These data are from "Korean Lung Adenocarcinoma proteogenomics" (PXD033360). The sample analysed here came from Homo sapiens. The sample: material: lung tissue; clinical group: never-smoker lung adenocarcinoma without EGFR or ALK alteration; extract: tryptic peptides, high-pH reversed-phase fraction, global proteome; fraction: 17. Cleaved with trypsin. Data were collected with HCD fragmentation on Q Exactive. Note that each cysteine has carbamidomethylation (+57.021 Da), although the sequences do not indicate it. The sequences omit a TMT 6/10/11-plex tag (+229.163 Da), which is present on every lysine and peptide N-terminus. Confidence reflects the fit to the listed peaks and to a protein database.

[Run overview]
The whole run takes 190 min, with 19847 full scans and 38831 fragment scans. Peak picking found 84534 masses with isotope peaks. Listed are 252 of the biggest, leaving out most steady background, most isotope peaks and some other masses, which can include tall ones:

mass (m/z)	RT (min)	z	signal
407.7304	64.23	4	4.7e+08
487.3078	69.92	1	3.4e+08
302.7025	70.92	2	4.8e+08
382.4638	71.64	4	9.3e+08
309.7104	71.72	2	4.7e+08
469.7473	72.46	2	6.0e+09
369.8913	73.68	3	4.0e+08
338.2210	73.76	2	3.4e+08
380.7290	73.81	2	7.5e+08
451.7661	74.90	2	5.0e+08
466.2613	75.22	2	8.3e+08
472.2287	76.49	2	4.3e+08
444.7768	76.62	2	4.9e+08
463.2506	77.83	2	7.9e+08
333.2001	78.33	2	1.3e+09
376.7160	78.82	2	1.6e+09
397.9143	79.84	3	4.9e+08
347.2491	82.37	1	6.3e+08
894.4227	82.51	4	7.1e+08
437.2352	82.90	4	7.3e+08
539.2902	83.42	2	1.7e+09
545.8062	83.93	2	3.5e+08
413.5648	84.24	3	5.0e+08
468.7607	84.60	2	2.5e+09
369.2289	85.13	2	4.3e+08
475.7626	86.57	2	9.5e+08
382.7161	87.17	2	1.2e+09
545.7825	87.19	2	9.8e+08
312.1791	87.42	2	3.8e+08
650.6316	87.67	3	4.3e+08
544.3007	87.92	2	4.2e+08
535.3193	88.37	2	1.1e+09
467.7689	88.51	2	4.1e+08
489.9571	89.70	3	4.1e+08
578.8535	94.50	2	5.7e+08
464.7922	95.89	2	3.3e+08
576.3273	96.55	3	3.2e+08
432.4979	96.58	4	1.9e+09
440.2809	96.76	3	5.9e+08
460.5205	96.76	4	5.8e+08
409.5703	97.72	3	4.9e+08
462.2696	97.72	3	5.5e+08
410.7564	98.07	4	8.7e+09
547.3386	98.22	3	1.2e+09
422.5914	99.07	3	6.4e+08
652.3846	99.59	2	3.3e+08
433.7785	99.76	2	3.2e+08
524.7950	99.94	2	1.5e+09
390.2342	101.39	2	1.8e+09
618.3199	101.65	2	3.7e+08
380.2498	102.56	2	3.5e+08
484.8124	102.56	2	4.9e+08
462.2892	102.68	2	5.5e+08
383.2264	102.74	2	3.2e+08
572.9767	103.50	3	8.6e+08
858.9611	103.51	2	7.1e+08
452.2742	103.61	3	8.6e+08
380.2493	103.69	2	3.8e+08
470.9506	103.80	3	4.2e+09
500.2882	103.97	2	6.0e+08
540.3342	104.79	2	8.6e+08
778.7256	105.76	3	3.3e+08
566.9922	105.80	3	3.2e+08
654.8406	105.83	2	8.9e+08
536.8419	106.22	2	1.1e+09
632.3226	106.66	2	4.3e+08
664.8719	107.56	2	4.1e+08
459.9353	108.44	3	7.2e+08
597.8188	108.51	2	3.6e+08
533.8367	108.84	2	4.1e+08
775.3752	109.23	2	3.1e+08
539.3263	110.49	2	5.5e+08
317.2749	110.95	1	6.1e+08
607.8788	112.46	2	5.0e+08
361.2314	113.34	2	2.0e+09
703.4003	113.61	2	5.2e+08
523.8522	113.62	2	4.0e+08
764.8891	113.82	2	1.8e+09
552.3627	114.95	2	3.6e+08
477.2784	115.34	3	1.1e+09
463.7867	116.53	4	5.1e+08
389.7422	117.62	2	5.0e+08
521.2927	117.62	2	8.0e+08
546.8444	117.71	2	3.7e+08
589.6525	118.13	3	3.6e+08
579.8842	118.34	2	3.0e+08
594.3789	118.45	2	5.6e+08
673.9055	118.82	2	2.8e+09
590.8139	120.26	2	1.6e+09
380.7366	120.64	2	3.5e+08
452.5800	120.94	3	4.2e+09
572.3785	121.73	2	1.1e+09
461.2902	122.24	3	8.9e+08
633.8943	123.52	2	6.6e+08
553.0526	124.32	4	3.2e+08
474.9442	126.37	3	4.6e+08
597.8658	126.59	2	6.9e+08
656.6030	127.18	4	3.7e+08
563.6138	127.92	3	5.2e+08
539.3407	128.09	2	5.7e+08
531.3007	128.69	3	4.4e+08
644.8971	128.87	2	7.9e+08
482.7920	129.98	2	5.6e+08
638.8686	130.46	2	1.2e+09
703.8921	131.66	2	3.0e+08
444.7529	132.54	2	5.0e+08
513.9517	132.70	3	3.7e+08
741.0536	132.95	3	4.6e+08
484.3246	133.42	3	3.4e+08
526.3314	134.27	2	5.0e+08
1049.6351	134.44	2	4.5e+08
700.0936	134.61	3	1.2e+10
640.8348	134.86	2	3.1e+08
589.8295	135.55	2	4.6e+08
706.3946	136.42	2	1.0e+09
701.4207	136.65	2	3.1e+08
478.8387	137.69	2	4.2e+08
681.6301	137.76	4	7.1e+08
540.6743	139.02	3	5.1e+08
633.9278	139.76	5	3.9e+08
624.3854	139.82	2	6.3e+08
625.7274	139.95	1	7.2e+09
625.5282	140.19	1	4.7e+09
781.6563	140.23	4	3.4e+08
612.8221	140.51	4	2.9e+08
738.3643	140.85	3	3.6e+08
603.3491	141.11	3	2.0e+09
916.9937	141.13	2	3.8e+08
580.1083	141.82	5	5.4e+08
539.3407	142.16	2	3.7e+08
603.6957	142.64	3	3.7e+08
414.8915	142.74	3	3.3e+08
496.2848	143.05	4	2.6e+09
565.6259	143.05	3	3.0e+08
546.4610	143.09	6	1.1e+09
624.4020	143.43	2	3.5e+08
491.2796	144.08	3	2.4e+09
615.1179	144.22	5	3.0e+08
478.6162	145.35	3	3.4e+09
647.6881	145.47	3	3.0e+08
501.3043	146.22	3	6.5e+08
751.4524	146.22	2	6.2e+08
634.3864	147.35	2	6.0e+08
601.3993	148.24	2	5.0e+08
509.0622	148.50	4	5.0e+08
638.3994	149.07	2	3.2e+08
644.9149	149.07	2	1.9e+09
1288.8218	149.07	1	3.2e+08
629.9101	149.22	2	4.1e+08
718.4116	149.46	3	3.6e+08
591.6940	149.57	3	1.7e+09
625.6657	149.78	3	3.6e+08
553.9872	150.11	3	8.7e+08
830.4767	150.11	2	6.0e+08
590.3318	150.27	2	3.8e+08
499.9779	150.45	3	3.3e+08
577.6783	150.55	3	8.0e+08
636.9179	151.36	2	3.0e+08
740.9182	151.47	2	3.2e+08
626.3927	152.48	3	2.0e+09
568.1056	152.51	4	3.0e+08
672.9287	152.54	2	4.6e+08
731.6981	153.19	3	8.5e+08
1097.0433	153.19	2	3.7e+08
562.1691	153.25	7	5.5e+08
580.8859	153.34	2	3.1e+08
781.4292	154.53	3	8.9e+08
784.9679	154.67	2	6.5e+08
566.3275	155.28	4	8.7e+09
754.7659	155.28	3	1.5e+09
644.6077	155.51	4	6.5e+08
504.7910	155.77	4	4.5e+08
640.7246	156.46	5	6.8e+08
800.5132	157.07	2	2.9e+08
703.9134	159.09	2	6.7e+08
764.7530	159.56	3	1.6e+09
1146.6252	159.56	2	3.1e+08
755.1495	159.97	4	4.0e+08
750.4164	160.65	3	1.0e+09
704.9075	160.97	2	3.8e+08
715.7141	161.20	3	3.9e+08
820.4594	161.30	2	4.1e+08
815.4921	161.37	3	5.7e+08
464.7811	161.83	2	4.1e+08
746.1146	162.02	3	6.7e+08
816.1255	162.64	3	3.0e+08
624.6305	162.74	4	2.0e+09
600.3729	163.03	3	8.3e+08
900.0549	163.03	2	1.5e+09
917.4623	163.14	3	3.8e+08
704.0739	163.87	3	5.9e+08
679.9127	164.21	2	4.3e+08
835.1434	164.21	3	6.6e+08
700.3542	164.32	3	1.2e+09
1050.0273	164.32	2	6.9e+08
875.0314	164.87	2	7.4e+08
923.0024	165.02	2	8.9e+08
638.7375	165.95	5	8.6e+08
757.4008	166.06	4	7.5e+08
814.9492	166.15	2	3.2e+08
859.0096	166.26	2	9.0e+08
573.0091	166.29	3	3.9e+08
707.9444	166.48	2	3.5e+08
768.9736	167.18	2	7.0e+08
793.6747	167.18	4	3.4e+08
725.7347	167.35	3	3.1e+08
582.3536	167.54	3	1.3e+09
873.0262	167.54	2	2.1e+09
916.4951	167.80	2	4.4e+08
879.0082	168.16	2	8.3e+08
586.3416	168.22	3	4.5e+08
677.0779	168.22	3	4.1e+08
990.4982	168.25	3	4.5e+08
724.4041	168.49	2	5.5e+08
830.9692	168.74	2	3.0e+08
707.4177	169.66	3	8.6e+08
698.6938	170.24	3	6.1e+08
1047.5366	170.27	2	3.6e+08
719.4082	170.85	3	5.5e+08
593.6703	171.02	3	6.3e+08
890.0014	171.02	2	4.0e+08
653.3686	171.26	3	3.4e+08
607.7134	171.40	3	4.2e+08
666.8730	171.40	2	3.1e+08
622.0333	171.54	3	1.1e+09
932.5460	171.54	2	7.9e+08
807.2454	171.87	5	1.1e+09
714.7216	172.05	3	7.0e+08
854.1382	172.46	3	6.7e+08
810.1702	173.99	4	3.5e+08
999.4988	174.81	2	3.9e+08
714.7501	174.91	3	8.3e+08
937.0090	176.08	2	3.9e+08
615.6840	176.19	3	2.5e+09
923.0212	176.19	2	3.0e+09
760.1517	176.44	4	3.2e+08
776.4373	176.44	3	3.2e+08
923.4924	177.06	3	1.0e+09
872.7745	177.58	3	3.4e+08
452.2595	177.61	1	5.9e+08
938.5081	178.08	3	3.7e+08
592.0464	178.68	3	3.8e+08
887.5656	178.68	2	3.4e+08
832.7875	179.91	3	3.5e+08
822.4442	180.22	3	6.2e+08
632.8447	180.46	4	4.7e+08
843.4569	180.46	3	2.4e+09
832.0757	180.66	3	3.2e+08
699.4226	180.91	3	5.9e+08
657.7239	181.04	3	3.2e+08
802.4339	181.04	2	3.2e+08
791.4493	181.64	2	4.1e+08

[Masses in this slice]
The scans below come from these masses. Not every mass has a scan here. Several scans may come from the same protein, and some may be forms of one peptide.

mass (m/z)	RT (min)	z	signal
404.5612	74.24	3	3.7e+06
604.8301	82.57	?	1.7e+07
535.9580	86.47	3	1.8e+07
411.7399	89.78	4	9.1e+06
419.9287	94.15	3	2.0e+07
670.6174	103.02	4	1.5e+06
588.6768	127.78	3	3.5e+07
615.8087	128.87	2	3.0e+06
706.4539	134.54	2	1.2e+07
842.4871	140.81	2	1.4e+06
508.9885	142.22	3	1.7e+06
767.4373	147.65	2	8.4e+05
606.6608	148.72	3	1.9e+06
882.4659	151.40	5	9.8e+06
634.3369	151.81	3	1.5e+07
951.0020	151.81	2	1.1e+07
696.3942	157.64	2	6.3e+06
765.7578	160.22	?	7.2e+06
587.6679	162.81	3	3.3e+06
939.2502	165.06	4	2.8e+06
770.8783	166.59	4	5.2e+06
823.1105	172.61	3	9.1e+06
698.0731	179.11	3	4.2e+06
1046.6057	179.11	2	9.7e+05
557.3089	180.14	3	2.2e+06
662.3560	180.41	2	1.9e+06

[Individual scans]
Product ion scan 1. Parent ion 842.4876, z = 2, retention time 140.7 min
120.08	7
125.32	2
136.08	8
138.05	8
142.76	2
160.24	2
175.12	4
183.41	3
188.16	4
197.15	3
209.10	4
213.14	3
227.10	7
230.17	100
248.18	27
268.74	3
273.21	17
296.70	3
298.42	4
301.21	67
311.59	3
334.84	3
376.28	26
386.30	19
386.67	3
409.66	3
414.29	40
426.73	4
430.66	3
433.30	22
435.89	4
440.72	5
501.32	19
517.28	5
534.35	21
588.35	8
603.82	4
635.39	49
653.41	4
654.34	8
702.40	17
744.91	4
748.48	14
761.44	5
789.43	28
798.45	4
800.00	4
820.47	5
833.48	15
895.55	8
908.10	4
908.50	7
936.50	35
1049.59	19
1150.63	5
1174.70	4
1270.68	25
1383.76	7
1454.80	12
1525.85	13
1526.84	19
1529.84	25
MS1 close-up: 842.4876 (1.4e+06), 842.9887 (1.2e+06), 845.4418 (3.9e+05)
Peptide call: AISSNSFITTGK (99%)
From: Lipopolysaccharide-responsive and beige-like anchor protein (LRBA, P50851)
Peak identities:
| m/z | ion |
|---|---|
| 120.08 | F immonium |
| 230.17 | intact tag |
| 273.21 | a1 |
| 301.21 | b1 |
| 376.28 | y1 |
| 386.30 | a2 |
| 414.29 | b2 |
| 433.30 | y2 |
| 501.32 | b3 |
| 534.35 | y3 |
| 588.35 | b4 |
| 635.39 | y4 |
| 702.40 | b5 |
| 748.48 | y5 |
| 761.44 | a6 |
| 789.43 | b6 |
| 833.48 | p-H2O(2+) |
| 895.55 | y6 |
| 908.50 | a7 |
| 936.50 | b7 |
| 1049.59 | b8 |
| 1150.63 | b9 |
| 1270.68 | y10 |
| 1383.76 | y11 |

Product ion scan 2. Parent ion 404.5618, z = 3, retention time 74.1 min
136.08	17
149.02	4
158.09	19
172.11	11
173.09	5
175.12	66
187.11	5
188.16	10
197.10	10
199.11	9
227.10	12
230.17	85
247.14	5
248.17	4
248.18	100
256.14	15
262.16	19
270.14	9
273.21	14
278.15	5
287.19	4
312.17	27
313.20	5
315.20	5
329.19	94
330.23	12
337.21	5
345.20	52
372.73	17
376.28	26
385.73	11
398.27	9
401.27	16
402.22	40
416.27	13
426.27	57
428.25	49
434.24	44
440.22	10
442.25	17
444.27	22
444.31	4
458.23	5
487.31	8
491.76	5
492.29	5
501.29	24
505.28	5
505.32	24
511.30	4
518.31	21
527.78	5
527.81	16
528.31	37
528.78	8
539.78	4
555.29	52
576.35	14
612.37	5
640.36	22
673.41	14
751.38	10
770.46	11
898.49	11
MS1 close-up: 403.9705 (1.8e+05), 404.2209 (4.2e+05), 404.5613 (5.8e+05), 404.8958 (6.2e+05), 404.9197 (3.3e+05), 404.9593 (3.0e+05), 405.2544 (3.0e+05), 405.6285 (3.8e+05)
Peptide call: DVGRPQ[Deamidated]PGR (99%)
From: Transgelin-2 (TAGLN2, P37802)
Peak identities:
| m/z | ion |
|---|---|
| 158.09 | y1-NH3 |
| 175.12 | y1 |
| 230.17 | intact tag |
| 278.15 | y5(2+) |
| 312.17 | y3-NH3 |
| 313.20 | int. VGR |
| 329.19 | y3 |
| 345.20 | b1 |
| 416.27 | a2 |
| 434.24 | y8(2+) |
| 440.22 | y4-H2O |
| 442.25 | b6(2+) |
| 444.27 | b2 |
| 458.23 | y4 |
| 501.29 | b3 |
| 555.29 | y5 |
| 640.36 | b4-NH3 |
| 751.38 | y7-NH3 |

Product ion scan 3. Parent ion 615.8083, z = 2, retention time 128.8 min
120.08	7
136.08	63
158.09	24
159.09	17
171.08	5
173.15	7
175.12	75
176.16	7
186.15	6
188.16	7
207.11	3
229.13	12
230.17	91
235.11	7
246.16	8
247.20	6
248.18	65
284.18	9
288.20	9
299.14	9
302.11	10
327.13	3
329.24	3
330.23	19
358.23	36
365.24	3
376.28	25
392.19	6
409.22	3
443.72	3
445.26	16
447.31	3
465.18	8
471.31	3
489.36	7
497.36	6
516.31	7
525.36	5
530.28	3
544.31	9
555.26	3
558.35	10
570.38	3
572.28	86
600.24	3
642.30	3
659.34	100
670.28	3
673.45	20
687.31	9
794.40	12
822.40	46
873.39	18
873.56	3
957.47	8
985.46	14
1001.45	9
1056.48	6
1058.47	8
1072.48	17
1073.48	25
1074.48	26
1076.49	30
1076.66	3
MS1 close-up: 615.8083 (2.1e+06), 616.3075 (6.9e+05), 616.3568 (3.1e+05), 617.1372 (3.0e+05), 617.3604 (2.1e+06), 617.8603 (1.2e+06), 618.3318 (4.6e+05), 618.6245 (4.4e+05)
Peptide call: QWDYYAR (99%)
From: Pre-mRNA 3'-end-processing factor FIP1 (FIP1L1, Q6UN15)
Peak identities:
| m/z | ion |
|---|---|
| 136.08 | Y immonium |
| 158.09 | y1-NH3 |
| 159.09 | W immonium |
| 175.12 | y1 |
| 207.11 | int. YA-CO |
| 229.13 | y2-NH3 |
| 230.17 | intact tag |
| 235.11 | int. YA |
| 246.16 | y2 |
| 299.14 | int. YY-CO |
| 302.11 | int. WD |
| 327.13 | int. YY |
| 330.23 | a1 |
| 358.23 | b1 |
| 392.19 | y3-NH3 |
| 409.22 | y3 |
| 465.18 | int. WDY |
| 516.31 | a2 |
| 544.31 | b2 |
| 555.26 | y4-NH3 |
| 572.28 | y4 |
| 642.30 | b3-NH3 |
| 659.34 | b3 |
| 670.28 | y5-NH3 |
| 687.31 | y5 |
| 794.40 | a4 |
| 822.40 | b4 |
| 873.39 | y6 |
| 957.47 | a5 |
| 985.46 | b5 |

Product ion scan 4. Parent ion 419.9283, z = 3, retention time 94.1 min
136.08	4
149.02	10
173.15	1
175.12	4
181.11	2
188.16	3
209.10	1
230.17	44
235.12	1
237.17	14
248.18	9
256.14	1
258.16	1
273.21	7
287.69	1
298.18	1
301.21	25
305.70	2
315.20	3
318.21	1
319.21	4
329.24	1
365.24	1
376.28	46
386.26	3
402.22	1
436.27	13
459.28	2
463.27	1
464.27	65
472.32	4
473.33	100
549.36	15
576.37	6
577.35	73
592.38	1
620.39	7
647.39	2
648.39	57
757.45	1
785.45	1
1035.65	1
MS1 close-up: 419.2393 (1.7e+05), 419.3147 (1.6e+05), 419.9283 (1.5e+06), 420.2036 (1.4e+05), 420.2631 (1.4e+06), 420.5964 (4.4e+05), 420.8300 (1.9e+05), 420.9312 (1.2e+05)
Peptide call: AYIAHPK (99%)
From: Large ribosomal subunit protein eL29 (RPL29, P47914)
Peak identities:
| m/z | ion |
|---|---|
| 136.08 | Y immonium |
| 181.11 | int. AH-CO |
| 209.10 | int. AH |
| 230.17 | intact tag |
| 235.12 | int. HP |
| 237.17 | y2(2+) |
| 273.21 | a1 |
| 301.21 | b1 |
| 305.70 | y3(2+) |
| 376.28 | y1 |
| 436.27 | a2 |
| 464.27 | b2 |
| 473.33 | y2 |
| 549.36 | a3 |
| 577.35 | b3 |
| 592.38 | y3-H2O |
| 620.39 | a4 |
| 648.39 | b4 |
| 757.45 | a5 |
| 785.45 | b5 |

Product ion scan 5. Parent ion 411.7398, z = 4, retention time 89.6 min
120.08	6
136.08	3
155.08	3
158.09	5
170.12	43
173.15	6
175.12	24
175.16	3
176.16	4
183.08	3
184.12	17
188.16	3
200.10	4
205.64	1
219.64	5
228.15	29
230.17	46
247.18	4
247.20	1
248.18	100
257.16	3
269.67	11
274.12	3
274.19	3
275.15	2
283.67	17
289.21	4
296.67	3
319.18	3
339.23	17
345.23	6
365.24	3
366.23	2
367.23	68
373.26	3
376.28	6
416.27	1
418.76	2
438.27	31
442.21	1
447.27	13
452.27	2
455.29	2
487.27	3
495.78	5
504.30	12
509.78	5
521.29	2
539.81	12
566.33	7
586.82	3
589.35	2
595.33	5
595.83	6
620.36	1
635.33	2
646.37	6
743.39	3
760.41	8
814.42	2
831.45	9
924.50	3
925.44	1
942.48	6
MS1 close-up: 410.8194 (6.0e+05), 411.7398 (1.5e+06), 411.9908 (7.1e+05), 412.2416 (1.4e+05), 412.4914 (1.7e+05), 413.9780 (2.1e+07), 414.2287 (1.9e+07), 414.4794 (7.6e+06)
Peptide call: HAQAAYRQP[Oxidation]K (40%); or other (60%)
From: Titin (TTN, Q8WZ42), if the peptide is right
Peak identities:
| m/z | ion |
|---|---|
| 136.08 | Y immonium |
| 184.12 | b1(2+) |
| 219.64 | b2(2+) |
| 230.17 | intact tag |
| 275.15 | b3-NH3(2+) |
| 283.67 | b3(2+) |
| 319.18 | b4(2+) |
| 339.23 | a1 |
| 367.23 | b1 |
| 376.28 | y1 |
| 438.27 | b2 |
| 495.78 | y6-NH3(2+) |
| 504.30 | y6(2+) |
| 539.81 | y7(2+) |
| 566.33 | b3 |
| 595.33 | y8-NH3(2+) |
| 595.83 | y8-NH3(2+) iso1 |

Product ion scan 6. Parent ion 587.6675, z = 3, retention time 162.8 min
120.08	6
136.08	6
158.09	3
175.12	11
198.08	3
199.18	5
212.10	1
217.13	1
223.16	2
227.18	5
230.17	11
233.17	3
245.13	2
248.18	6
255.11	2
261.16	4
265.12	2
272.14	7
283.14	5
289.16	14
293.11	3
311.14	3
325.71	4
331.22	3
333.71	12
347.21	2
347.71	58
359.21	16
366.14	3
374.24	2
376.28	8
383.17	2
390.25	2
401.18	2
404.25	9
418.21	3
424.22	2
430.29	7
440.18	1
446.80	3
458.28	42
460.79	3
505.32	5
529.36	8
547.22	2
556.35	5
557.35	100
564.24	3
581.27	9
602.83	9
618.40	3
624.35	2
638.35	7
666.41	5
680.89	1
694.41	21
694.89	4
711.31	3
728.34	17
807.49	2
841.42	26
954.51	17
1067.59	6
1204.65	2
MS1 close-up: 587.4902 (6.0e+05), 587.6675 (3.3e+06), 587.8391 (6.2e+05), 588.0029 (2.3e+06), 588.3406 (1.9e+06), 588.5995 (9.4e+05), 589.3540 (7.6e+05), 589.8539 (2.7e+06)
Peptide call: EVVHLILFYENR (99%)
From: MMS19 nucleotide excision repair protein homolog (MMS19, Q96T76)
Peak identities:
| m/z | ion |
|---|---|
| 120.08 | F immonium |
| 136.08 | Y immonium |
| 158.09 | y1-NH3 |
| 175.12 | y1 |
| 199.18 | int. LI-CO |
| 227.18 | int. LI |
| 230.17 | intact tag |
| 233.17 | int. LF-CO |
| 261.16 | int. LF |
| 265.12 | int. YE-CO |
| 272.14 | y2-NH3 |
| 283.14 | int. FY-CO |
| 289.16 | y2 |
| 293.11 | int. YE |
| 311.14 | int. FY |
| 331.22 | a1 |
| 347.71 | b4(2+) |
| 359.21 | b1 |
| 374.24 | int. ILF |
| 401.18 | y3-NH3 |
| 404.25 | b5(2+) |
| 418.21 | y3 |
| 424.22 | int. LFY |
| 430.29 | a2 |
| 440.18 | int. FYE |
| 458.28 | b2 |
| 460.79 | b6(2+) |
| 529.36 | a3 |
| 557.35 | b3 |
| 564.24 | y4-NH3 |
| 581.27 | y4 |
| 602.83 | y9(2+) |
| 666.41 | a4 |
| 694.41 | b4 |
| 711.31 | y5-NH3 |
| 728.34 | y5 |
| 807.49 | b5 |
| 841.42 | y6 |
| 954.51 | y7 |
| 1067.59 | y8 |
| 1204.65 | y9 |

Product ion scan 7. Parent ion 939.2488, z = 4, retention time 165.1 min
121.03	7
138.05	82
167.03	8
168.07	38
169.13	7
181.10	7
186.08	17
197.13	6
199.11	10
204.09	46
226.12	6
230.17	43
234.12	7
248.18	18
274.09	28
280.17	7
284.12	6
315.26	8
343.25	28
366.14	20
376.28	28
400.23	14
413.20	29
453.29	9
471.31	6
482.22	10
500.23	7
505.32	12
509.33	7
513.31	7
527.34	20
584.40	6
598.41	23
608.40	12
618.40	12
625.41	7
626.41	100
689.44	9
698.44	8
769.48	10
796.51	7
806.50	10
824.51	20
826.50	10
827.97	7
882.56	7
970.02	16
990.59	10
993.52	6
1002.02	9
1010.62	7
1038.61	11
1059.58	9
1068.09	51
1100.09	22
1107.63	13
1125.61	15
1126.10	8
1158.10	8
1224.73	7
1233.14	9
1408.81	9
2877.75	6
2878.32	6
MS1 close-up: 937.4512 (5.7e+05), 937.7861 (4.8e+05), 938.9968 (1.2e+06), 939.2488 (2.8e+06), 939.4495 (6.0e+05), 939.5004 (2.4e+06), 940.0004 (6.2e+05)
Peptide call: LPSVPTVDSVSQDPVSNM[Oxidation]SITERLEHALEK picked at isotope +1 (95%)
From: Lipopolysaccharide-responsive and beige-like anchor protein (LRBA, P50851)
Peak identities:
| m/z | ion |
|---|---|
| 230.17 | intact tag |
| 315.26 | a1 |
| 343.25 | b1 |
| 376.28 | y1 |
| 413.20 | int. PTVD |
| 500.23 | int. PTVDS |
| 505.32 | y2 |
| 509.33 | b3-H2O |
| 527.34 | b3 |
| 598.41 | a4 |
| 608.40 | b4-H2O |
| 618.40 | y3 |
| 626.41 | b4 |
| 689.44 | y4 |
| 806.50 | b6-H2O |
| 824.51 | b6 |
| 826.50 | y5 |
| 827.97 | y12(2+) |
| 970.02 | y15-CH4SO(2+) |
| 993.52 | y15-NH3(2+) |
| 1002.02 | y15(2+) |
| 1038.61 | b8 |
| 1068.09 | y17-CH4SO(2+) |
| 1100.09 | y17(2+) |
| 1107.63 | b9-H2O |

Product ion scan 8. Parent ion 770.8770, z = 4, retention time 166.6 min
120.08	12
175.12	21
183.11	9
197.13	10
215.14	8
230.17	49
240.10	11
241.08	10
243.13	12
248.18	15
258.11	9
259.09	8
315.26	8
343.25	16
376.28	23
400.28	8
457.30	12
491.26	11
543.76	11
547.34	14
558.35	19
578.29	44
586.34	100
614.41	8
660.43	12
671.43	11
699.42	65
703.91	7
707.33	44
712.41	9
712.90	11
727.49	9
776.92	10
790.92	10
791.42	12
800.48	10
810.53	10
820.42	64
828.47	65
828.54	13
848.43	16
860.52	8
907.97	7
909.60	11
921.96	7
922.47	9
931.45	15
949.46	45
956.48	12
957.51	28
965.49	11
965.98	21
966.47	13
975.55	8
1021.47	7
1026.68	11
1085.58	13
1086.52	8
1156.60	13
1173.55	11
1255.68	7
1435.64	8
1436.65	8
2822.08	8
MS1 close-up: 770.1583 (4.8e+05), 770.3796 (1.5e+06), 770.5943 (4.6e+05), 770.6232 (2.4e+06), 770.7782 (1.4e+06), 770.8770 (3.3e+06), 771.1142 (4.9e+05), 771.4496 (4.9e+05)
Peptide call: IGGELEEQAVM[Oxidation]LEDFSHELESTQSR picked at isotope +1 (99%)
From: Syntaxin-6 (STX6, O43752)
Peak identities:
| m/z | ion |
|---|---|
| 120.08 | F immonium |
| 175.12 | y1 |
| 215.14 | int. EL-CO |
| 230.17 | intact tag |
| 240.10 | int. EQ-H2O |
| 241.08 | int. EE-H2O |
| 243.13 | int. EL |
| 258.11 | int. EQ |
| 259.09 | int. EE |
| 315.26 | a1 |
| 343.25 | b1 |
| 400.28 | b2 |
| 457.30 | b3 |
| 491.26 | y4 |
| 543.76 | y9(2+) |
| 558.35 | a4 |
| 578.29 | y5 |
| 586.34 | b4 |
| 671.43 | a5 |
| 699.42 | b5 |
| 707.33 | y6 |
| 800.48 | a6 |
| 820.42 | y7 |
| 828.47 | b6 |
| 931.45 | y8-H2O |
| 949.46 | y8 |
| 957.51 | b7 |
| 1085.58 | b8 |
| 1086.52 | y9 |
| 1156.60 | b9 |
| 1173.55 | y10 |
| 1255.68 | b10 |
| 1435.64 | y12 |
| 1436.65 | y12 iso1 |

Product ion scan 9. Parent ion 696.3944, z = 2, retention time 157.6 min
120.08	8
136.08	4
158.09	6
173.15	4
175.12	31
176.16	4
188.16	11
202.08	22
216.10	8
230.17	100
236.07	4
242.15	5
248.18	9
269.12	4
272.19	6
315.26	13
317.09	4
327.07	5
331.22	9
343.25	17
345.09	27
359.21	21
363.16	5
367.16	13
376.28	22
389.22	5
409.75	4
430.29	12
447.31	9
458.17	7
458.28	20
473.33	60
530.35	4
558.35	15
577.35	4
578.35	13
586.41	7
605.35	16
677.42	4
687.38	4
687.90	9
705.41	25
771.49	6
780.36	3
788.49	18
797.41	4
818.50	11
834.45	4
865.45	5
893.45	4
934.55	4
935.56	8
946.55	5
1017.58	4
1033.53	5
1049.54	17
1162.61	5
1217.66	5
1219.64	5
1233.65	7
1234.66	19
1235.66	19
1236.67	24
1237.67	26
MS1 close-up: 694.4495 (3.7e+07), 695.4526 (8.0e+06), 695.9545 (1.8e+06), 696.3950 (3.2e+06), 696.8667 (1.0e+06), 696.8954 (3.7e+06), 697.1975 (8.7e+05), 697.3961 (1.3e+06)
Peptide call: ISQFLQAAER (99%)
From: Transgelin-2 (TAGLN2, P37802)
Peak identities:
| m/z | ion |
|---|---|
| 120.08 | F immonium |
| 158.09 | y1-NH3 |
| 175.12 | y1 |
| 230.17 | intact tag |
| 315.26 | a1 |
| 343.25 | b1 |
| 363.16 | int. SQF |
| 389.22 | int. QFL |
| 430.29 | b2 |
| 530.35 | a3 |
| 558.35 | b3 |
| 677.42 | a4 |
| 687.38 | y6 |
| 705.41 | b4 |
| 818.50 | b5 |
| 834.45 | y7 |
| 1049.54 | y9 |

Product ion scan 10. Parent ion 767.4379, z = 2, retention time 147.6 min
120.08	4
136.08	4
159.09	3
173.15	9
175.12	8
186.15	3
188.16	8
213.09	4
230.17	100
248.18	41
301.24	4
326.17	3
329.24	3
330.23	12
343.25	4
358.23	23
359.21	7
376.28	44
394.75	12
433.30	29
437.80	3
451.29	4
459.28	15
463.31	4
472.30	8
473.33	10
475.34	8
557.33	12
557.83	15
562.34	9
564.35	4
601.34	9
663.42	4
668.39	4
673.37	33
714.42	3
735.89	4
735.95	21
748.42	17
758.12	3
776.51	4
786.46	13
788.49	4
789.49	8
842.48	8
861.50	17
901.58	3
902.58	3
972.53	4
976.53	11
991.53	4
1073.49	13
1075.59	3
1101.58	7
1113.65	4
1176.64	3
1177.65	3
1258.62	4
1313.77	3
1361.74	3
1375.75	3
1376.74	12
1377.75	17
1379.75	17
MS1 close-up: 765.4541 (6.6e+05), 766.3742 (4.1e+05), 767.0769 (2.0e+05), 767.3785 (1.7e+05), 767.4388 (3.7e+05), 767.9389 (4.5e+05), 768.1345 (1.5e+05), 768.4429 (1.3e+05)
Peptide call: QTVDLWEGK (99%)
From: Transgelin-2 (TAGLN2, P37802) (or a close relative)
Peak identities:
| m/z | ion |
|---|---|
| 159.09 | W immonium |
| 230.17 | intact tag |
| 330.23 | a1 |
| 358.23 | b1 |
| 376.28 | y1 |
| 433.30 | y2 |
| 459.28 | b2 |
| 562.34 | y3 |
| 673.37 | b4 |
| 748.42 | y4 |
| 786.46 | b5 |
| 861.50 | y5 |
| 972.53 | b6 |
| 976.53 | y6 |
| 1075.59 | y7 |
| 1101.58 | b7 |
| 1176.64 | y8 |
| 1177.65 | y8 iso1 |

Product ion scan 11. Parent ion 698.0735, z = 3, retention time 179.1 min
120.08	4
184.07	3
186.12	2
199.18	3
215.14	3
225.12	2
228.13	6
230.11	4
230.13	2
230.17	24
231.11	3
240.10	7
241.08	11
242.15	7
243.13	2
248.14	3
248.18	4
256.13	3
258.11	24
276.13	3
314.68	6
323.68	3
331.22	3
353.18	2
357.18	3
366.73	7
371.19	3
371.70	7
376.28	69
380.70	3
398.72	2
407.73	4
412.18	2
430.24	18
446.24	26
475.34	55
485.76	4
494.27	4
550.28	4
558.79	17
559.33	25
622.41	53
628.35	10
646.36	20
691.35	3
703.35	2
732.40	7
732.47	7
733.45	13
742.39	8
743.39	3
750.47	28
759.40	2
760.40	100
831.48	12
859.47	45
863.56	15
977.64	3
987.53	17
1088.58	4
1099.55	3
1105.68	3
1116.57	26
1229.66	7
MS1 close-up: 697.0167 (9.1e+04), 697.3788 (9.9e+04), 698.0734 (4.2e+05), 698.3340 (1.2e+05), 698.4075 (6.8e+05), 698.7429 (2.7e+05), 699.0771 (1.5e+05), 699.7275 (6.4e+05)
Peptide call: TDLSNVQELLQFVK (99%)
From: Protein O-glucosyltransferase 1 (POGLUT1, Q8NBL1)
Peak identities:
| m/z | ion |
|---|---|
| 120.08 | F immonium |
| 215.14 | int. EL-CO |
| 225.12 | int. EL-H2O |
| 228.13 | int. VQ |
| 230.11 | int. QE-CO |
| 230.17 | intact tag |
| 240.10 | int. QE-H2O |
| 242.15 | int. LQ |
| 243.13 | int. EL |
| 248.14 | int. QF-CO |
| 258.11 | int. QE |
| 276.13 | int. QF |
| 331.22 | b1 |
| 353.18 | int. QEL-H2O |
| 357.18 | int. VQE |
| 371.19 | int. QEL |
| 376.28 | y1 |
| 446.24 | b2 |
| 475.34 | y2 |
| 559.33 | b3 |
| 622.41 | y3 |
| 628.35 | b4-H2O |
| 646.36 | b4 |
| 732.40 | a5 |
| 733.45 | y4-NH3 |
| 742.39 | b5-H2O |
| 750.47 | y4 |
| 760.40 | b5 |
| 831.48 | a6 |
| 859.47 | b6 |
| 863.56 | y5 |
| 987.53 | b7 |
| 1088.58 | a8 |
| 1099.55 | b8-NH3 |
| 1105.68 | y7 |
| 1116.57 | b8 |
| 1229.66 | b9 |

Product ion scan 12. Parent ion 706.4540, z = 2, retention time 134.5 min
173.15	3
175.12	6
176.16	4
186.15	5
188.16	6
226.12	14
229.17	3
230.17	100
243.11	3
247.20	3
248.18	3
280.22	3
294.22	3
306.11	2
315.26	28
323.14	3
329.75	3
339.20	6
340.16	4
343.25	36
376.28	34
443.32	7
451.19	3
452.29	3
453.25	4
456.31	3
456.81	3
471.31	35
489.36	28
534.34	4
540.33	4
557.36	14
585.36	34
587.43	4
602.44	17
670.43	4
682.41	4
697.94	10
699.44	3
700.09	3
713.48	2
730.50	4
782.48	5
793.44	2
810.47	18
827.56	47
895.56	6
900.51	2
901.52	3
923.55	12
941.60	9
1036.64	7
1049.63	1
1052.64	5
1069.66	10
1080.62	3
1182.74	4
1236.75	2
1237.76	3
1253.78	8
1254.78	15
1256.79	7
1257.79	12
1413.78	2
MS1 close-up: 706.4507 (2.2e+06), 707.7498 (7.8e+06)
Peptide call: IQNPQILK (99%)
From: Lipopolysaccharide-responsive and beige-like anchor protein (LRBA, P50851)
Peak identities:
| m/z | ion |
|---|---|
| 226.12 | int. PQ |
| 230.17 | intact tag |
| 243.11 | int. QN |
| 315.26 | a1 |
| 339.20 | int. PQI |
| 340.16 | int. QNP |
| 343.25 | b1 |
| 376.28 | y1 |
| 443.32 | a2 |
| 452.29 | int. PQIL |
| 453.25 | int. NPQI |
| 471.31 | b2 |
| 489.36 | y2 |
| 557.36 | a3 |
| 585.36 | b3 |
| 602.44 | y3 |
| 682.41 | b4 |
| 697.94 | p-NH3(2+) |
| 713.48 | y4-NH3 |
| 730.50 | y4 |
| 782.48 | a5 |
| 793.44 | b5-NH3 |
| 810.47 | b5 |
| 827.56 | y5 |
| 895.56 | a6 |
| 923.55 | b6 |
| 941.60 | y6 |
| 1036.64 | b7 |
| 1052.64 | y7-NH3 |
| 1069.66 | y7 |

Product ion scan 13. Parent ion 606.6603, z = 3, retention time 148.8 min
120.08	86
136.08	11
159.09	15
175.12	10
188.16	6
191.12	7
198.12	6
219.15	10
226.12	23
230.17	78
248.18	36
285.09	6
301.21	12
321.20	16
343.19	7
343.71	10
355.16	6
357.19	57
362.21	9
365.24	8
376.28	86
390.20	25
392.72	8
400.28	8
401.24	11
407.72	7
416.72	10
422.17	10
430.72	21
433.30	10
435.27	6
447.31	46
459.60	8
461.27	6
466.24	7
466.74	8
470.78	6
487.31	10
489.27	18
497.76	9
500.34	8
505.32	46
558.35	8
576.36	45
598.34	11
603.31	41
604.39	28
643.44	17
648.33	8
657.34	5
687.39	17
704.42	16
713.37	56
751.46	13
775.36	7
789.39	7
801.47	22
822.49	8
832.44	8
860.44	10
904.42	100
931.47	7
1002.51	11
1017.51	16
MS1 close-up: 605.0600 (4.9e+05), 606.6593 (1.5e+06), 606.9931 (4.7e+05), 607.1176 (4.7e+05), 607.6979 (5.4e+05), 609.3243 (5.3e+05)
Peptide call: CVNWDLPQEAK (99%)
From: Phosphatidylinositol 3-kinase catalytic subunit type 3 (PIK3C3, Q8NEB9)
Peak identities:
| m/z | ion |
|---|---|
| 159.09 | W immonium |
| 198.12 | int. PQ-CO |
| 226.12 | int. PQ |
| 230.17 | intact tag |
| 343.71 | y4-H2O(2+) |
| 355.16 | int. PQE |
| 362.21 | a1 |
| 376.28 | y1 |
| 390.20 | b1 |
| 392.72 | y5-NH3(2+) |
| 401.24 | y5(2+) |
| 447.31 | y2 |
| 461.27 | a2 |
| 489.27 | b2 |
| 558.35 | y3-H2O |
| 576.36 | y3 |
| 603.31 | b3 |
| 687.39 | y4-NH3 |
| 704.42 | y4 |
| 789.39 | b4 |
| 801.47 | y5 |
| 904.42 | b5 |
| 1017.51 | b6 |

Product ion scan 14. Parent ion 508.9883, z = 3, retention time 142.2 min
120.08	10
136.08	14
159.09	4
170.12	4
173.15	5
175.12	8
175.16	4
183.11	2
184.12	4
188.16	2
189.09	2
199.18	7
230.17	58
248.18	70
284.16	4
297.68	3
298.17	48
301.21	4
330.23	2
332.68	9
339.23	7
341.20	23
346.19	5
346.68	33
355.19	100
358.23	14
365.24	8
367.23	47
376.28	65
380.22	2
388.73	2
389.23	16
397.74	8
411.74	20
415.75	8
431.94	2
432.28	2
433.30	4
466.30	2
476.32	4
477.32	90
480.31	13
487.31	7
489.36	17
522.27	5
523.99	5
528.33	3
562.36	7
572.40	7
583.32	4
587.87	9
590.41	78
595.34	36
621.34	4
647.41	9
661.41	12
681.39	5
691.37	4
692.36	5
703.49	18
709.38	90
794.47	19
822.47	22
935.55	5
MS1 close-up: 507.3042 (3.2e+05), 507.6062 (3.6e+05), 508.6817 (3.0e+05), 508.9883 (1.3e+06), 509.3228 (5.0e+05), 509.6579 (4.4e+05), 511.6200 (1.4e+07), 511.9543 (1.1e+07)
Peptide call: HLDNLLLTK (99%)
From: Phosphatidylinositol 3-kinase catalytic subunit type 3 (PIK3C3, Q8NEB9)
Peak identities:
| m/z | ion |
|---|---|
| 184.12 | b1(2+) |
| 230.17 | intact tag |
| 298.17 | b3(2+) |
| 339.23 | a1 |
| 346.19 | b4-H2O(2+) |
| 346.68 | b4-NH3(2+) |
| 355.19 | b4(2+) |
| 367.23 | b1 |
| 376.28 | y1 |
| 411.74 | b5(2+) |
| 477.32 | y2 |
| 480.31 | b2 |
| 572.40 | y3-H2O |
| 590.41 | y3 |
| 595.34 | b3 |
| 681.39 | a4 |
| 691.37 | b4-H2O |
| 692.36 | b4-NH3 |
| 703.49 | y4 |
| 709.38 | b4 |
| 794.47 | a5 |
| 822.47 | b5 |
| 935.55 | b6 |

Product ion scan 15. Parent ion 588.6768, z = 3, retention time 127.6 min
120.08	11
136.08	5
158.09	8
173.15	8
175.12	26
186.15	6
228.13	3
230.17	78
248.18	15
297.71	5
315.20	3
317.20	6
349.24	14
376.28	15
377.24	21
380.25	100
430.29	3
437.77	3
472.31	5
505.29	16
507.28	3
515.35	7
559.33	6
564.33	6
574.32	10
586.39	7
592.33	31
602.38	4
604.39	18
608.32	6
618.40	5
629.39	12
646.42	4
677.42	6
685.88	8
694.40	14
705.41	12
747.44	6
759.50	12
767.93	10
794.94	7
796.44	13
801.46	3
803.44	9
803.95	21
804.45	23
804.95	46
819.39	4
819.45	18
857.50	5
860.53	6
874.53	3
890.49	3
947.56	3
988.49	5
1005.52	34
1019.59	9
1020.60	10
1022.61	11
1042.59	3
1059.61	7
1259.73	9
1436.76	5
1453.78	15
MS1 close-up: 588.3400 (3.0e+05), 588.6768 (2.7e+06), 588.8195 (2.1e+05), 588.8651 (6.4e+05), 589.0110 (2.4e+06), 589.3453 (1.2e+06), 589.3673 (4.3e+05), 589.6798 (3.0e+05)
Peptide call: FQSLNADINKR (99%)
From: Leukocyte elastase inhibitor (SERPINB1, P30740)
Peak identities:
| m/z | ion |
|---|---|
| 120.08 | F immonium |
| 158.09 | y1-NH3 |
| 175.12 | y1 |
| 228.13 | int. LN |
| 230.17 | intact tag |
| 315.20 | y3-NH3(2+) |
| 349.24 | a1 |
| 377.24 | b1 |
| 380.25 | y4(2+) |
| 437.77 | y5(2+) |
| 472.31 | int. NK |
| 505.29 | b2 |
| 515.35 | y2-NH3 |
| 564.33 | a3 |
| 574.32 | b3-H2O |
| 592.33 | b3 |
| 629.39 | y3-NH3 |
| 646.42 | y3 |
| 677.42 | a4 |
| 685.88 | y10-NH3(2+) |
| 694.40 | y10(2+) |
| 705.41 | b4 |
| 759.50 | y4 |
| 819.45 | b5 |
| 857.50 | y5-NH3 |
| 874.53 | y5 |
| 890.49 | b6 |
| 988.49 | b7-NH3 |
| 1005.52 | b7 |
| 1042.59 | y7-NH3 |
| 1059.61 | y7 |
| 1259.73 | y9 |

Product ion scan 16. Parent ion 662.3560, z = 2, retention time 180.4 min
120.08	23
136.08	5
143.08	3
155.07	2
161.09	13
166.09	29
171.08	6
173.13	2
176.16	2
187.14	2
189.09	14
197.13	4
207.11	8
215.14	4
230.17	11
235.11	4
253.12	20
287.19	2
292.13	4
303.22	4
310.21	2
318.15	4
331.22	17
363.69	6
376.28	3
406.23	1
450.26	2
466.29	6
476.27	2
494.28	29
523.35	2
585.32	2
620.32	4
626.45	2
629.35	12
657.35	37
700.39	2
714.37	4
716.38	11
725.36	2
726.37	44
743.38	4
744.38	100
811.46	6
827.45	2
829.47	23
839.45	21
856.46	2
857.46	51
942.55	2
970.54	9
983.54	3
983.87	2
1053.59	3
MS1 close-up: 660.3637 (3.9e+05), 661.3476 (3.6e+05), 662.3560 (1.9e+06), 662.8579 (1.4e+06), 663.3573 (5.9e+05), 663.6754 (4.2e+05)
Peptide call: TYYSLITSF (99%)
From: Enolase-phosphatase E1 (ENOPH1, Q9UHY7)
Peak identities:
| m/z | ion |
|---|---|
| 120.08 | F immonium |
| 136.08 | Y immonium |
| 161.09 | int. TS-CO |
| 166.09 | y1 |
| 171.08 | int. TS-H2O |
| 187.14 | int. IT-CO |
| 189.09 | int. TS |
| 197.13 | int. IT-H2O |
| 215.14 | int. IT |
| 230.17 | intact tag |
| 235.11 | y2-H2O |
| 253.12 | y2 |
| 303.22 | a1 |
| 331.22 | b1 |
| 466.29 | a2 |
| 476.27 | b2-H2O |
| 494.28 | b2 |
| 629.35 | a3 |
| 657.35 | b3 |
| 716.38 | a4 |
| 726.37 | b4-H2O |
| 744.38 | b4 |
| 829.47 | a5 |
| 839.45 | b5-H2O |
| 857.46 | b5 |
| 942.55 | a6 |
| 970.54 | b6 |
| 1053.59 | b7-H2O |

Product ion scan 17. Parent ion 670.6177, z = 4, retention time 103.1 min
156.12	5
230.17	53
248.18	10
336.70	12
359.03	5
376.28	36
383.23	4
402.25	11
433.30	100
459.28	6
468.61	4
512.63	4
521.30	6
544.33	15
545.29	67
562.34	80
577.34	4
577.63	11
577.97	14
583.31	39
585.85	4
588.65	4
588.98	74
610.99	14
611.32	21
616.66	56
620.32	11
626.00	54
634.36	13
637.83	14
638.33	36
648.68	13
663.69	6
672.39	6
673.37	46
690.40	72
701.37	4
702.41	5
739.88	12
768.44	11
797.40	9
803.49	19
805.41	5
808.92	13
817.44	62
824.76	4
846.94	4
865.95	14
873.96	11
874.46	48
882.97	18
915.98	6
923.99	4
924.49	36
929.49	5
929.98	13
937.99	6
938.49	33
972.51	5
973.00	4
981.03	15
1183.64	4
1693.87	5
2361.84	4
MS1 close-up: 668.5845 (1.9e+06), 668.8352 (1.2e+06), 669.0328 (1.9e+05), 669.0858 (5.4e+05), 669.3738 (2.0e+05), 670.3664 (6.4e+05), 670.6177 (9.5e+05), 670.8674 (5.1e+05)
Peptide call: SKENPRNFSDNQLQEGK picked at isotope +1 (99%)
From: Transgelin-2 (TAGLN2, P37802)
Peak identities:
| m/z | ion |
|---|---|
| 230.17 | intact tag |
| 336.70 | y4-H2O(2+) |
| 376.28 | y1 |
| 402.25 | b3(2+) |
| 433.30 | y2 |
| 459.28 | b4(2+) |
| 544.33 | y3-H2O |
| 545.29 | b10(3+) |
| 562.34 | y3 |
| 577.34 | b6-NH3(2+) |
| 583.31 | b11(3+) |
| 585.85 | b6(2+) |
| 626.00 | b12(3+) |
| 634.36 | b7-NH3(2+) |
| 663.69 | b13(3+) |
| 672.39 | y4-H2O |
| 673.37 | y4-NH3 |
| 690.40 | y4 |
| 803.49 | y5 |
| 808.92 | b10-NH3(2+) |
| 817.44 | b10(2+) |
| 865.95 | b11-NH3(2+) |
| 874.46 | b11(2+) |
| 929.49 | b12-H2O(2+) |
| 929.98 | b12-NH3(2+) |
| 938.49 | b12(2+) |

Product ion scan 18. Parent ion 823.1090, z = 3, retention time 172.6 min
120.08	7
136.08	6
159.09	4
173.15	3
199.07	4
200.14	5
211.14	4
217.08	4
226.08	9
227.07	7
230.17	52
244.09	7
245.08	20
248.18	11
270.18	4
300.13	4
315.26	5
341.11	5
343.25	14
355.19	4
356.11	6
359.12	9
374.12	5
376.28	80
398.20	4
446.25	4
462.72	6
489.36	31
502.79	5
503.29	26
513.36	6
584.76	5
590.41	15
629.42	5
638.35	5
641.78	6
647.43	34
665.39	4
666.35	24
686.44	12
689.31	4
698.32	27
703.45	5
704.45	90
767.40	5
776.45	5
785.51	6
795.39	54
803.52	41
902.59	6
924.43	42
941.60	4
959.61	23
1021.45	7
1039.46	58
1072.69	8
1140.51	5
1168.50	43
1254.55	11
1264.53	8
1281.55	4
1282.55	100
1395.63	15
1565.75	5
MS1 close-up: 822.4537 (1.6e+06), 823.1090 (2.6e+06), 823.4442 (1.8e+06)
Peptide call: ICYEEDENILGVVGGTLK (99%)
From: Guanylate cyclase soluble subunit alpha-1 (GUCY1A1, Q02108)
Peak identities:
| m/z | ion |
|---|---|
| 136.08 | Y immonium |
| 217.08 | int. ED-CO |
| 226.08 | int. EN-H2O |
| 227.07 | int. ED-H2O |
| 230.17 | intact tag |
| 244.09 | int. EN |
| 245.08 | int. ED |
| 270.18 | int. LGV |
| 315.26 | a1 |
| 341.11 | int. DEN-H2O |
| 343.25 | b1 |
| 356.11 | int. EED-H2O |
| 359.12 | int. DEN |
| 374.12 | int. EED |
| 376.28 | y1 |
| 489.36 | y2 |
| 503.29 | b2 |
| 590.41 | y3 |
| 629.42 | y4-H2O |
| 638.35 | a3 |
| 647.43 | y4 |
| 666.35 | b3 |
| 686.44 | y5-H2O |
| 704.45 | y5 |
| 767.40 | a4 |
| 785.51 | y6-H2O |
| 795.39 | b4 |
| 803.52 | y6 |
| 902.59 | y7 |
| 924.43 | b5 |
| 941.60 | y8-H2O |
| 959.61 | y8 |
| 1021.45 | b6-H2O |
| 1039.46 | b6 |
| 1072.69 | y9 |
| 1140.51 | a7 |
| 1168.50 | b7 |
| 1254.55 | a8 |
| 1264.53 | b8-H2O |
| 1282.55 | b8 |
| 1395.63 | b9 |
| 1565.75 | b11 |

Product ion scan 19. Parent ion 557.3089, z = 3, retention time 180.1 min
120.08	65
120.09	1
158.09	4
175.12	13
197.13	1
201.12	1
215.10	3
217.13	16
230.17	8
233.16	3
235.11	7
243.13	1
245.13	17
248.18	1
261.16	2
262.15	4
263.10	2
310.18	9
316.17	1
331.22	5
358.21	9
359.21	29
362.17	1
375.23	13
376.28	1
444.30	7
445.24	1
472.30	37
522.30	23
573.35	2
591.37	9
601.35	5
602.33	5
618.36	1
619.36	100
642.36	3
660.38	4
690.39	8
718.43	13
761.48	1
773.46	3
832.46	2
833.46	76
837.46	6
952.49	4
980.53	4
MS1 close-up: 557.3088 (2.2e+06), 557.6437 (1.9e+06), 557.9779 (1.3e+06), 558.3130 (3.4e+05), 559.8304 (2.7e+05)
Peptide call: EIFVDFAPFLSR (99%)
From: Lipopolysaccharide-responsive and beige-like anchor protein (LRBA, P50851) (or a close relative)
Peak identities:
| m/z | ion |
|---|---|
| 120.08 | F immonium |
| 158.09 | y1-NH3 |
| 175.12 | y1 |
| 201.12 | int. LS |
| 215.10 | int. VD |
| 217.13 | int. PF-CO |
| 230.17 | intact tag |
| 233.16 | int. IF-CO |
| 235.11 | int. DF-CO |
| 245.13 | int. PF |
| 261.16 | int. IF |
| 262.15 | y2 |
| 263.10 | int. DF |
| 310.18 | y5(2+) |
| 316.17 | int. FAP |
| 331.22 | a1 |
| 358.21 | y3-NH3 |
| 359.21 | b1 |
| 362.17 | int. FVD |
| 375.23 | y3 |
| 444.30 | a2 |
| 445.24 | int. PFLS |
| 472.30 | b2 |
| 522.30 | y4 |
| 591.37 | a3 |
| 602.33 | y5-NH3 |
| 619.36 | b3 |
| 690.39 | y6 |
| 718.43 | b4 |
| 833.46 | b5 |
| 837.46 | y7 |
| 952.49 | y8 |
| 980.53 | b6 |

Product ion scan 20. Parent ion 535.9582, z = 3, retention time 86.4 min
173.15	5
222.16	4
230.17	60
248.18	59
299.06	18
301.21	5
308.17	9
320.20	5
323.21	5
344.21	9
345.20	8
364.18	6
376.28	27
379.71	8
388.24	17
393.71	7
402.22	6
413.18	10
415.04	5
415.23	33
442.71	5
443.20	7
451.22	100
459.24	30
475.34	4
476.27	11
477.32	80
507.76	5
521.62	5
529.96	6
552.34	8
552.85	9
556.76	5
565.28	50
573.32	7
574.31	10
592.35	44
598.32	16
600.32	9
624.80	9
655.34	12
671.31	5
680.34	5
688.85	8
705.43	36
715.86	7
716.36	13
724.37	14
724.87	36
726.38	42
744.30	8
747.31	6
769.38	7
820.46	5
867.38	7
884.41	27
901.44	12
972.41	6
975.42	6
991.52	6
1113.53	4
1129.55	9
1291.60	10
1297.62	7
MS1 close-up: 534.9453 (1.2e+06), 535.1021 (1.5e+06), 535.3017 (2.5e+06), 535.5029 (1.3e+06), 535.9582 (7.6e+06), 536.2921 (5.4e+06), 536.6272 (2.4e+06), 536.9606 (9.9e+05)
Peptide call: NDRGNDLDTK (99%)
From: Lipopolysaccharide-responsive and beige-like anchor protein (LRBA, P50851)
Peak identities:
| m/z | ion |
|---|---|
| 230.17 | intact tag |
| 308.17 | b3(2+) |
| 344.21 | b1 |
| 376.28 | y1 |
| 393.71 | b5(2+) |
| 402.22 | y5-NH3(2+) |
| 442.71 | b6-NH3(2+) |
| 443.20 | int. DRGN |
| 451.22 | b6(2+) |
| 459.24 | b2 |
| 477.32 | y2 |
| 507.76 | b7(2+) |
| 529.96 | p-H2O(3+) |
| 556.76 | b8-NH3(2+) |
| 565.28 | b8(2+) |
| 574.31 | y8(2+) |
| 592.35 | y3 |
| 598.32 | b3-NH3 |
| 655.34 | b4-NH3 |
| 705.43 | y4 |
| 769.38 | b5-NH3 |
| 820.46 | y5 |
| 884.41 | b6-NH3 |
| 901.44 | b6 |
| 991.52 | y7 |
| 1129.55 | b8 |

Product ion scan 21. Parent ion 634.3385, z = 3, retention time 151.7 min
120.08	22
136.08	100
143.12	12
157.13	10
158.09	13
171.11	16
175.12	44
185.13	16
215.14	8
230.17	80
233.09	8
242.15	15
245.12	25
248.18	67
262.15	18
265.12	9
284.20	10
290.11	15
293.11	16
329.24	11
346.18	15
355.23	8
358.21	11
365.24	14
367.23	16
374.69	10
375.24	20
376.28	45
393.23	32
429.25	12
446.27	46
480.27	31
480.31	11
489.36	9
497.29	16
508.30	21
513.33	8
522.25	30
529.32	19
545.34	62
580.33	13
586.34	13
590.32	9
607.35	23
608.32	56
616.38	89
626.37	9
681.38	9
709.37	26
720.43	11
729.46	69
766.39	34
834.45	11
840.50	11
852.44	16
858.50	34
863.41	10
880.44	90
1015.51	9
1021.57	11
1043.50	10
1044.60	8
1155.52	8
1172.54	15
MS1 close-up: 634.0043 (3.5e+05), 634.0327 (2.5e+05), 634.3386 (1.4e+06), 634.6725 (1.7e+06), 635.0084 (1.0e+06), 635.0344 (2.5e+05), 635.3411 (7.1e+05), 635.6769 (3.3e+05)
Peptide call: YSQTGNYELAVALSR (99%)
From: Dolichyl-diphosphooligosaccharide--protein glycosyltransferase 48 kDa subunit (DDOST, P39656)
Peak identities:
| m/z | ion |
|---|---|
| 136.08 | Y immonium |
| 143.12 | int. AV-CO |
| 157.13 | int. LA-CO |
| 158.09 | y1-NH3 |
| 171.11 | int. AV |
| 175.12 | y1 |
| 185.13 | int. LA |
| 230.17 | intact tag |
| 242.15 | int. AVA |
| 245.12 | y2-NH3 |
| 262.15 | y2 |
| 265.12 | int. YE-CO |
| 284.20 | int. LAV |
| 293.11 | int. YE |
| 355.23 | int. LAVA |
| 358.21 | y3-NH3 |
| 365.24 | y7(2+) |
| 375.24 | y3 |
| 393.23 | b1 |
| 429.25 | y4-NH3 |
| 446.27 | y4 |
| 480.27 | b2 |
| 545.34 | y5 |
| 580.33 | a3 |
| 590.32 | b3-H2O |
| 608.32 | b3 |
| 616.38 | y6 |
| 681.38 | a4 |
| 709.37 | b4 |
| 729.46 | y7 |
| 766.39 | b5 |
| 840.50 | y8-H2O |
| 852.44 | a6 |
| 858.50 | y8 |
| 863.41 | b6-NH3 |
| 880.44 | b6 |
| 1015.51 | a7 |
| 1021.57 | y9 |
| 1043.50 | b7 |
| 1155.52 | b8-NH3 |
| 1172.54 | b8 |

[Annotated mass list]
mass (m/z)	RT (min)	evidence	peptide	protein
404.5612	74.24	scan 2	DVGRPQ[Deamidated]PGR	TAGLN2
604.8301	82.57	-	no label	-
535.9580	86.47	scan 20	NDRGNDLDTK	LRBA
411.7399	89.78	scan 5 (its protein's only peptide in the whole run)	HAQAAYRQP[Oxidation]K (only a guess)	TTN, if the peptide is right (rests on one peptide)
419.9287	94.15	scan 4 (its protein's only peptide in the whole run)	AYIAHPK	RPL29 (rests on one peptide)
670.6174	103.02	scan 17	SKENPRNFSDNQLQEGK picked at isotope +1	TAGLN2
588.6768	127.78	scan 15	FQSLNADINKR	SERPINB1
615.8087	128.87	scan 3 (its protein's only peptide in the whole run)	QWDYYAR	FIP1L1 (rests on one peptide)
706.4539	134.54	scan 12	IQNPQILK	LRBA
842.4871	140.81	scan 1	AISSNSFITTGK	LRBA
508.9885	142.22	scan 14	HLDNLLLTK	PIK3C3
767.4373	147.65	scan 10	QTVDLWEGK	TAGLN2 (or a close relative)
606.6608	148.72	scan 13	CVNWDLPQEAK	PIK3C3
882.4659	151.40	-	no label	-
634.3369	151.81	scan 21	YSQTGNYELAVALSR	DDOST
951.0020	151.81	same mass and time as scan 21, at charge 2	YSQTGNYELAVALSR	DDOST
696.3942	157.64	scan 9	ISQFLQAAER	TAGLN2
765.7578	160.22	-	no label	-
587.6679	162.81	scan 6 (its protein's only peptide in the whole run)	EVVHLILFYENR	MMS19 (rests on one peptide)
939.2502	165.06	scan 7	LPSVPTVDSVSQDPVSNM[Oxidation]SITERLEHALEK picked at isotope +1	LRBA
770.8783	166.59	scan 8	IGGELEEQAVM[Oxidation]LEDFSHELESTQSR picked at isotope +1	STX6
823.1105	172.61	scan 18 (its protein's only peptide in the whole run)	ICYEEDENILGVVGGTLK	GUCY1A1 (rests on one peptide)
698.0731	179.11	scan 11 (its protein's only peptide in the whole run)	TDLSNVQELLQFVK	POGLUT1 (rests on one peptide)
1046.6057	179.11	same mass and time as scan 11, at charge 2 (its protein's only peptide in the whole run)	TDLSNVQELLQFVK	POGLUT1 (rests on one peptide)
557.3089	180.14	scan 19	EIFVDFAPFLSR	LRBA (or a close relative)
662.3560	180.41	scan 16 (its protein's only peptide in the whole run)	TYYSLITSF	ENOPH1 (rests on one peptide)

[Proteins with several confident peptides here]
- Scans 1, 7, 12, 19 and 20: 5 peptides of Lipopolysaccharide-responsive and beige-like anchor protein (LRBA, P50851). These scans cover residues 813-820, 1059-1070, 1656-1665, 1777-1806 and 1813-1824 of its 2863 residues. 1 of the peptides could also come from a close relative.
- Scans 2, 9, 10 and 17: 4 peptides of Transgelin-2 (TAGLN2, P37802). These scans cover residues 41-49, 93-102, 112-120 and 155-171 of its 199 residues. 1 of the peptides could also come from a close relative.
- Scans 13 and 14: 2 peptides of Phosphatidylinositol 3-kinase catalytic subunit type 3 (PIK3C3, Q8NEB9). These scans cover residues 336-346 and 745-753 of its 887 residues.